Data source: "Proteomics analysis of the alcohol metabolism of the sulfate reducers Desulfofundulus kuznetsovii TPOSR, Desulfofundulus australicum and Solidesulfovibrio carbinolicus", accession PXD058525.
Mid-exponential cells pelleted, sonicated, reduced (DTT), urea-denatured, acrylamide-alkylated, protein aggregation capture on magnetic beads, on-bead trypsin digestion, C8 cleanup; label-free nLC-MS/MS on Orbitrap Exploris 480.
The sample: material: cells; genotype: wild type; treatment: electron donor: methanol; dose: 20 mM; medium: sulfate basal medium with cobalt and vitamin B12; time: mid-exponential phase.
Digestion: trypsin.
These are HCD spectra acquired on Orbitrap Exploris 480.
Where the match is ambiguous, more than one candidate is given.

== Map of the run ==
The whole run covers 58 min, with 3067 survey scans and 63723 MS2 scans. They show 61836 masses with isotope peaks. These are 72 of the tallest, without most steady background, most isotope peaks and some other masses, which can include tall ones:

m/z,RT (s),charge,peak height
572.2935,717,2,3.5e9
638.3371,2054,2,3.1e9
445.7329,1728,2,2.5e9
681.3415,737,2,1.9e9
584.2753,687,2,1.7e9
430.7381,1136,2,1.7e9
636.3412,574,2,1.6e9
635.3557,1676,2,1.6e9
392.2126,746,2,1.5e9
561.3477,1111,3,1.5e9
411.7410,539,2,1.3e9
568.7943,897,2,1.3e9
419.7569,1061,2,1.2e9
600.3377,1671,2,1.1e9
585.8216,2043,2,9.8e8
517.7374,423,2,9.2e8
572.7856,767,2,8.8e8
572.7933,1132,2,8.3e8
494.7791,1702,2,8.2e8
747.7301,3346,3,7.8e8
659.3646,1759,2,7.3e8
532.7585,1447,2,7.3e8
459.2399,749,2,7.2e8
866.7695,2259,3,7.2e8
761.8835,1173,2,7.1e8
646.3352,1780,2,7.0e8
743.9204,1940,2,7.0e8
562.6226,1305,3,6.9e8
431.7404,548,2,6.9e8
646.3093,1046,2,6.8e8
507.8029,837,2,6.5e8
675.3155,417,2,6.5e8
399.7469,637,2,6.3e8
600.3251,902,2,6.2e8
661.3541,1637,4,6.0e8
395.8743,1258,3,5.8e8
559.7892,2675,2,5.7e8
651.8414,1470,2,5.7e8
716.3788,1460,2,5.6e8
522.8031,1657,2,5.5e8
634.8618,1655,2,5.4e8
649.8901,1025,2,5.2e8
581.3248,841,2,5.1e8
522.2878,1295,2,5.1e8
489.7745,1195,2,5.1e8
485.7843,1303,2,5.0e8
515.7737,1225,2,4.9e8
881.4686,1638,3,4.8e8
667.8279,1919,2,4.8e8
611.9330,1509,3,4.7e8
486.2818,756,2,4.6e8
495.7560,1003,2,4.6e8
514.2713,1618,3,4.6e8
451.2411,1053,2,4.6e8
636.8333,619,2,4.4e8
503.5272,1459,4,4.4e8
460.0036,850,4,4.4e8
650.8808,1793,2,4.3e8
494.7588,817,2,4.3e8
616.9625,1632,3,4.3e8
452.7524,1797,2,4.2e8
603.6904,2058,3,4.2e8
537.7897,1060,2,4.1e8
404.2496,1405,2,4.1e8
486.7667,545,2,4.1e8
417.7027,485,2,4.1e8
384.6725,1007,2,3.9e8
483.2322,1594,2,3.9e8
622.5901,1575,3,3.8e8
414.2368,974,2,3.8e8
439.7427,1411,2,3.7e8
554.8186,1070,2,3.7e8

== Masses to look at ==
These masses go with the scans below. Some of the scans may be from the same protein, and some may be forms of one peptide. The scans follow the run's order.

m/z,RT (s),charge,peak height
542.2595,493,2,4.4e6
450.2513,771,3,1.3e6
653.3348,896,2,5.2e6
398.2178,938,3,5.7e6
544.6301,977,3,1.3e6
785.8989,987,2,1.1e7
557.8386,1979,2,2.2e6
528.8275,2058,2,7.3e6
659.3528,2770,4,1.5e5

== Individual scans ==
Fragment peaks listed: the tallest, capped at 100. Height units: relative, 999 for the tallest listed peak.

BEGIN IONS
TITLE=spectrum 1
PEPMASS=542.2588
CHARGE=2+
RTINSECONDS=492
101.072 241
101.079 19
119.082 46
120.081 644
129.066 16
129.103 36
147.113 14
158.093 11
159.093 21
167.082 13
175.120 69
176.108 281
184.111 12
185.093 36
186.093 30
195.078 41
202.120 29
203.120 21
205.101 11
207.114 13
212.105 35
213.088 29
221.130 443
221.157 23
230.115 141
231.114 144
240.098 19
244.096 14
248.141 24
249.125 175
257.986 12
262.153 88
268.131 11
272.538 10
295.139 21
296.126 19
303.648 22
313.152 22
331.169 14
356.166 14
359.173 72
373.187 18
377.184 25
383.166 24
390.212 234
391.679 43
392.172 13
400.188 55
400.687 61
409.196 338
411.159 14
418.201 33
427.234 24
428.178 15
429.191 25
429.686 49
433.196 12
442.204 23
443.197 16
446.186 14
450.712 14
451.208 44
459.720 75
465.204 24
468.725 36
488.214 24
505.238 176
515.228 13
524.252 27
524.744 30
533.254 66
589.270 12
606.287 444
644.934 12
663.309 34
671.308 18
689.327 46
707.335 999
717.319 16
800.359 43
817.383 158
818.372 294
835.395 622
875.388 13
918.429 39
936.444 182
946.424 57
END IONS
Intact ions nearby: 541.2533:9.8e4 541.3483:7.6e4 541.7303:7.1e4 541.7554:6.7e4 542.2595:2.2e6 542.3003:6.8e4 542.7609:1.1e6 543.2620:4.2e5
Best candidate: FTQTTDQSR
Estimated probability: 99%
Fragment matches: 101.072 imm Q; 120.081 imm F; 158.093 y1-NH3; 175.120 y1; 202.120 internal-TQ-CO; 212.105 internal-TQ-H2O; 221.130 a2; 230.115 internal-TQ; 231.114 b2-H2O; 244.096 internal-DQ; 249.125 b2; 262.153 y2; 303.648 y5++; 359.173 b3-H2O; 373.187 y3-NH3; 377.184 b3; 390.212 y3; 409.196 y7-H2O++; 418.201 y7++; 459.720 y8-H2O++; 468.725 y8++; 488.214 y4-NH3; 505.238 y4; 533.254 parent-H2O++; 606.287 y5; 689.327 y6-H2O; 707.335 y6; 817.383 y7-H2O; 818.372 y7-NH3; 835.395 y7; 918.429 y8-H2O; 936.444 y8

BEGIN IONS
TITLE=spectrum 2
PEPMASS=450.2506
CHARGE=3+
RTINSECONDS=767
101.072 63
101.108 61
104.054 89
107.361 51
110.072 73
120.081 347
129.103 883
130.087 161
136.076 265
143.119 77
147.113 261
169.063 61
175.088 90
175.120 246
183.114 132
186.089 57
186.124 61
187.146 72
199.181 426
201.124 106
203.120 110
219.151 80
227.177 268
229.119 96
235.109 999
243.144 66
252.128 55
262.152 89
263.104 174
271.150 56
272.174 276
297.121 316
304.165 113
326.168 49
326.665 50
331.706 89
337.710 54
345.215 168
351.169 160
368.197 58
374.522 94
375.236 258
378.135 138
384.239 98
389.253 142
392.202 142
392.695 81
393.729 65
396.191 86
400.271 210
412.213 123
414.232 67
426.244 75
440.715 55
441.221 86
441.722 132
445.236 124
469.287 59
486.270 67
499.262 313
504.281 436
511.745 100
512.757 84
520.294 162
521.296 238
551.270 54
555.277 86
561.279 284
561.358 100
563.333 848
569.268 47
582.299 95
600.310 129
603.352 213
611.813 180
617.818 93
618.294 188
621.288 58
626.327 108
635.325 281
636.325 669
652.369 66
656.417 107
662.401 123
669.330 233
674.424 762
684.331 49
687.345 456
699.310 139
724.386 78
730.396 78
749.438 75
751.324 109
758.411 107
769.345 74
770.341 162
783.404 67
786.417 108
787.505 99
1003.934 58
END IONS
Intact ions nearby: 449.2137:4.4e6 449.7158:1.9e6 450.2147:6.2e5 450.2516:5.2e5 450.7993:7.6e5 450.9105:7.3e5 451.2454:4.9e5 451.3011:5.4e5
Best candidate: RNLDTSVYKPR
Estimated probability: 99%
Fragment matches: 101.108 imm K; 136.076 imm Y; 175.120 y1; 271.150 b2; 272.174 y2; 331.706 y5++; 384.239 b3; 400.271 y3; 499.262 b4; 563.333 y4; 582.299 b5-H2O; 600.310 b5; 662.401 y5; 669.330 b6-H2O; 687.345 b6; 749.438 y6; 786.417 b7
Likely interfering peptide: DFDMGGKK, 2+, precursor 449.21. Ions: 147.113 y1; 263.104 b2; 378.135 b3; 389.253 y4; 520.294 y5; 635.325 y6

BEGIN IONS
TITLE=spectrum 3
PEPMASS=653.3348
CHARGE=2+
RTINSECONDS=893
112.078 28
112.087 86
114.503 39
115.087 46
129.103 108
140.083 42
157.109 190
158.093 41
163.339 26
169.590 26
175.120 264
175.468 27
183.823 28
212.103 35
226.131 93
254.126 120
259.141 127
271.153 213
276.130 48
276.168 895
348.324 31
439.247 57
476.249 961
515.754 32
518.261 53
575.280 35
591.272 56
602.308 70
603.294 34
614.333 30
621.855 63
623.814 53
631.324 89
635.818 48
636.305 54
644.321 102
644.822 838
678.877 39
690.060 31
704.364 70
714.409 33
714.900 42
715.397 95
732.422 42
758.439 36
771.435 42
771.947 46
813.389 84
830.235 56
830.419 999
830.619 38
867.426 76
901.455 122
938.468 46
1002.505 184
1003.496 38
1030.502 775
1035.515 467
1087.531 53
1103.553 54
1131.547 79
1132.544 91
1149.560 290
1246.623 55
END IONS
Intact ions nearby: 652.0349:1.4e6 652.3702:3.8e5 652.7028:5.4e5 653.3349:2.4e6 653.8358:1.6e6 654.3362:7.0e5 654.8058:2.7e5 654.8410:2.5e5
Best candidate: RNPAYLDAETR
Estimated probability: 99%
Fragment matches: 112.087 imm R-NH3; 157.109 y1-H2O; 158.093 y1-NH3; 175.120 y1; 212.103 internal-NP; 254.126 b2-NH3; 259.141 y2-NH3; 271.153 b2; 276.168 y2; 439.247 b4; 476.249 y4; 515.754 b9++; 518.261 y9++; 575.280 y10++; 591.272 y5; 602.308 b5; 644.822 parent-NH3++; 704.364 y6; 715.397 b6; 813.389 b7-NH3; 830.419 b7; 867.426 y7; 901.455 b8; 938.468 y8; 1002.505 a9; 1030.502 b9; 1035.515 y9; 1103.553 a10; 1131.547 b10; 1132.544 b10 iso1; 1149.560 y10

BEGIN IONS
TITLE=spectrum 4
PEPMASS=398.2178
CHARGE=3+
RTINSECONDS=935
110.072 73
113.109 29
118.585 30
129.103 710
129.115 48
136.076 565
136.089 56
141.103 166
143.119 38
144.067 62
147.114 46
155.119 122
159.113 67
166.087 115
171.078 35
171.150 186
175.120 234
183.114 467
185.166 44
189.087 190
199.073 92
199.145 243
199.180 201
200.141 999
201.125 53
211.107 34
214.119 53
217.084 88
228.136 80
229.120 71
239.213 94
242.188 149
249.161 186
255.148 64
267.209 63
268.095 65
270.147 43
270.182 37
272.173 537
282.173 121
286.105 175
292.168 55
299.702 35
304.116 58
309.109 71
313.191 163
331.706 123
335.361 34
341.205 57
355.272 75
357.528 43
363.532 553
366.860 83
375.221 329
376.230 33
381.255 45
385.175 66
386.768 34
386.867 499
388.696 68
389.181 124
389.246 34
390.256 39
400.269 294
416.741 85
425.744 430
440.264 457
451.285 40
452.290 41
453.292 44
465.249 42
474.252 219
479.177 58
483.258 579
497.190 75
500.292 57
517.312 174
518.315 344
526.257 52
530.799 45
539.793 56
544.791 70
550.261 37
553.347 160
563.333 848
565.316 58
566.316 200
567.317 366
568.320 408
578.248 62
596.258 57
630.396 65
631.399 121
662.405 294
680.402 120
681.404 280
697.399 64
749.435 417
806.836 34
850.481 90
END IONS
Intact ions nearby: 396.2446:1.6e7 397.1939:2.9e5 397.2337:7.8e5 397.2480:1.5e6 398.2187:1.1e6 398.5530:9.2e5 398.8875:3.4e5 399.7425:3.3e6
Relative to scan 2, this peptide measures about 156.10 Da lighter. Shared peaks include that scan's y1, y2, y3, y4, y5, y5++ and y6. Moved by the same mass: that scan's b3 to 228.136 (b2 here).
Best candidate: NLDTSVYKPR
Estimated probability: 99%
Fragment matches: 129.115 imm R; 136.076 imm Y; 175.120 y1; 200.141 a2; 211.107 b2-NH3; 228.136 b2; 255.148 y2-NH3; 272.173 y2; 282.173 y4++; 286.105 internal-DTS-H2O; 304.116 internal-DTS; 331.706 y5++; 375.221 y6++; 400.269 y3; 416.741 y7-H2O++; 425.744 y7++; 474.252 y8-H2O++; 483.258 y8++; 530.799 y9-H2O++; 563.333 y4; 662.405 y5; 749.435 y6; 850.481 y7

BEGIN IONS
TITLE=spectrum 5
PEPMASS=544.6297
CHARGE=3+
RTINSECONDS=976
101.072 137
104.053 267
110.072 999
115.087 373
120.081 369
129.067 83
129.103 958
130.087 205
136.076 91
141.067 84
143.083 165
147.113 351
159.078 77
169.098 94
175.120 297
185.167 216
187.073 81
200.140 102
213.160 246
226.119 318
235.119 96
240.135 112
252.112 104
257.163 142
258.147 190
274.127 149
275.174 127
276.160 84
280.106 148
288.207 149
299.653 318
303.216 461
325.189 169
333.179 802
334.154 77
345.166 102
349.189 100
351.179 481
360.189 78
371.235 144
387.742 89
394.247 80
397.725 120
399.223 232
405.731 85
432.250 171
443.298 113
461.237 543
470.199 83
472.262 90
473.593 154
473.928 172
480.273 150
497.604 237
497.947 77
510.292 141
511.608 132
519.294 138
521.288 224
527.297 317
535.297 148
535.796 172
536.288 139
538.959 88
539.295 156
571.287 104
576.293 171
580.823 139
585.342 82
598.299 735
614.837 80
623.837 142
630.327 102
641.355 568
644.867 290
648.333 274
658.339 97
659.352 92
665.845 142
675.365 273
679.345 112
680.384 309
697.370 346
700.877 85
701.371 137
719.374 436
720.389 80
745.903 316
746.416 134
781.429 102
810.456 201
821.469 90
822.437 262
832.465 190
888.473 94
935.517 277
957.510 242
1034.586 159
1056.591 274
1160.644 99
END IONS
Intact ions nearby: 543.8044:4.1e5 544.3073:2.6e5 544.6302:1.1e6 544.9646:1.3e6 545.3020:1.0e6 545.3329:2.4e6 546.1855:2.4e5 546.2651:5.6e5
Best candidate: VNHPQVFLVHGEQK
Estimated probability: 99%
Fragment matches: 101.072 imm Q; 110.072 imm H; 120.081 imm F; 129.103 y1-H2O; 130.087 y1-NH3; 147.113 y1; 257.163 y2-H2O; 258.147 y2-NH3; 275.174 y2; 299.653 y5++; 325.189 internal-PQV; 334.154 b3-NH3; 349.189 y6++; 351.179 b3; 405.731 y7++; 461.237 y4; 472.262 internal-PQVF; 473.593 y12+++; 473.928 y12+++ iso1; 511.608 y13+++; 538.959 parent-NH3+++; 539.295 parent-NH3+++ iso1; 576.293 b5; 585.342 internal-PQVFL; 598.299 y5; 614.837 b11++; 641.355 y11++; 658.339 b6-NH3; 675.365 b6; 679.345 y6-H2O; 697.370 y6; 700.877 y12-H2O++; 701.371 y12-NH3++; 810.456 y7; 822.437 b7; 935.517 b8; 957.510 y8; 1034.586 b9; 1056.591 y9

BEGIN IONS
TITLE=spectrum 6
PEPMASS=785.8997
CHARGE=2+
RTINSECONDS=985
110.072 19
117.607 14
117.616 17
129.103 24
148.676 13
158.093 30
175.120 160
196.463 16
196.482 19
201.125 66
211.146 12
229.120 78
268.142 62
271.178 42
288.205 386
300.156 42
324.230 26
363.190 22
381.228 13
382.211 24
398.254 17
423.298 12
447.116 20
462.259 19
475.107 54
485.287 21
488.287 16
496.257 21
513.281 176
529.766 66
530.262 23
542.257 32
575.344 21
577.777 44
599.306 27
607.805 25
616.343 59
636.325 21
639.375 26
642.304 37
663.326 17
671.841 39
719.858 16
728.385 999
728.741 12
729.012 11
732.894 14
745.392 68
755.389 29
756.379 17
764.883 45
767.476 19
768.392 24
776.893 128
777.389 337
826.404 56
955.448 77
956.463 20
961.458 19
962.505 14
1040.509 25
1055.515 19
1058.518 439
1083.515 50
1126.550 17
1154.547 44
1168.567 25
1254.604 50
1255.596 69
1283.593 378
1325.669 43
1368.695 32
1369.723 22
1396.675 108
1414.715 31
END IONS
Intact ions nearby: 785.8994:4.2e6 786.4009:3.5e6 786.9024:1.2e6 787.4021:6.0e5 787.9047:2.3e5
Best candidate: DLAGRPSEEQAELR
Estimated probability: 99%
Fragment matches: 158.093 y1-NH3; 175.120 y1; 201.125 a2; 229.120 b2; 271.178 y2-NH3; 288.205 y2; 300.156 b3; 398.254 internal-LAGR; 485.287 a5; 488.287 y4; 496.257 b5-NH3; 513.281 b5; 529.766 y9++; 542.257 b10++; 577.777 b11++; 607.805 y10++; 616.343 y5; 636.325 y11++; 642.304 b12++; 663.326 y12-NH3++; 671.841 y12++; 728.385 y13++; 745.392 y6; 776.893 parent-H2O++; 777.389 parent-NH3++; 826.404 b8; 955.448 b9; 961.458 y8; 1040.509 y9-H2O; 1055.515 a10; 1058.518 y9; 1083.515 b10; 1126.550 a11; 1154.547 b11; 1254.604 y11-NH3; 1255.596 a12; 1283.593 b12; 1325.669 y12-NH3; 1396.675 b13

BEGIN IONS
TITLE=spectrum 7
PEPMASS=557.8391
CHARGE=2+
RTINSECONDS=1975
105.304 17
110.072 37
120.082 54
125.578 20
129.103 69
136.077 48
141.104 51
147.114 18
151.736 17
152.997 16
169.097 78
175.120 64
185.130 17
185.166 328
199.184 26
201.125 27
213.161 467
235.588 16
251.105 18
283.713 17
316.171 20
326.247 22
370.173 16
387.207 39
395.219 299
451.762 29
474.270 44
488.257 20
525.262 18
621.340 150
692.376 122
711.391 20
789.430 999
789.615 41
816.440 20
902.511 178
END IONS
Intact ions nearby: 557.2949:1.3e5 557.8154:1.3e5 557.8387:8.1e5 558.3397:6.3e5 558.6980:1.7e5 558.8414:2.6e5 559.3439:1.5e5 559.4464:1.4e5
Best candidate: VIIPAFAVER
Estimated probability: 99%
Fragment matches: 120.082 imm F; 141.104 internal-PA-CO; 169.097 internal-PA; 175.120 y1; 185.166 a2; 213.161 b2; 326.247 b3; 387.207 internal-PAFA; 395.219 y7++; 451.762 y8++; 474.270 y4; 621.340 y5; 692.376 y6; 789.430 y7; 902.511 y8

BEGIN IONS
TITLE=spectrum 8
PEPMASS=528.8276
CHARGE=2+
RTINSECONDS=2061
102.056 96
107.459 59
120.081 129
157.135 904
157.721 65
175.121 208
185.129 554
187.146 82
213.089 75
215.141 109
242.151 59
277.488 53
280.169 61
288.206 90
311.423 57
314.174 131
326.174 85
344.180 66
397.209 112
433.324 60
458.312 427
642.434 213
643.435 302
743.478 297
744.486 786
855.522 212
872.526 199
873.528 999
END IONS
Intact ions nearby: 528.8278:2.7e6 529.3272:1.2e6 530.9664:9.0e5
Best candidate: ALETLAGLIR
Estimated probability: 99%
Fragment matches: 102.056 imm E; 157.135 a2; 175.121 y1; 185.129 b2; 187.146 internal-TL-CO; 215.141 internal-TL; 242.151 internal-LAG; 288.206 y2; 314.174 b3; 397.209 b4-H2O; 458.312 y4; 642.434 y6; 743.478 y7; 872.526 y8

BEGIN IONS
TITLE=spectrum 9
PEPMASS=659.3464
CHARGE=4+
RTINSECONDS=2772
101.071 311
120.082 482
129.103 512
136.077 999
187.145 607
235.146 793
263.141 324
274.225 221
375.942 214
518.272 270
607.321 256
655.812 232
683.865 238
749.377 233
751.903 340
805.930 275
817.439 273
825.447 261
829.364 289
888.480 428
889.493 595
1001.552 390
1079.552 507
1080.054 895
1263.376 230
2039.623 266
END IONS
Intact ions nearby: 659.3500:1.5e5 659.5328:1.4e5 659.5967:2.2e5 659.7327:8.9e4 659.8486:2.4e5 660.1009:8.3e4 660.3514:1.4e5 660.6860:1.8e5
Best candidate: VYTIGGFSSHAGQSQILAWLSHFK
Estimated probability: 90%
Fragment matches: 101.071 imm Q; 120.082 imm F; 129.103 y1-H2O; 136.077 imm Y; 235.146 a2; 263.141 b2; 518.272 y4; 817.439 y6; 888.480 y7; 1001.552 y8; 1079.552 y20++; 1080.054 y20++ iso1

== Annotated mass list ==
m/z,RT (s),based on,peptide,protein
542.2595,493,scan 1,FTQTTDQSR,MBL fold hydrolase (A0A4V0YQU5)
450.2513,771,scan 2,RNLDTSVYKPR,MBL fold hydrolase (A0A4V0YQU5)
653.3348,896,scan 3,RNPAYLDAETR,MBL fold hydrolase (A0A4V0YQU5)
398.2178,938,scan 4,NLDTSVYKPR,MBL fold hydrolase (A0A4V0YQU5)
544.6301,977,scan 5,VNHPQVFLVHGEQK,MBL fold hydrolase (A0A4V0YQU5)
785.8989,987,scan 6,DLAGRPSEEQAELR,MBL fold hydrolase (A0A4V0YQU5)
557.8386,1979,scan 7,VIIPAFAVER,MBL fold hydrolase (A0A4V0YQU5)
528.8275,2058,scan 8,ALETLAGLIR,MBL fold hydrolase (A0A4V0YQU5)
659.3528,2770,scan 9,VYTIGGFSSHAGQSQILAWLSHFK,MBL fold hydrolase (A0A4V0YQU5)

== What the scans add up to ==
- Scans 1, 2, 3, 4, 5, 6, 7, 8 and 9: 9 peptides of MBL fold hydrolase (C3Y92_09915, A0A4V0YQU5, Solidesulfovibrio carbinolicus). These scans cover residues 42-52, 243-252, 291-301, 318-326, 399-446 and 505-518 of its 535 residues.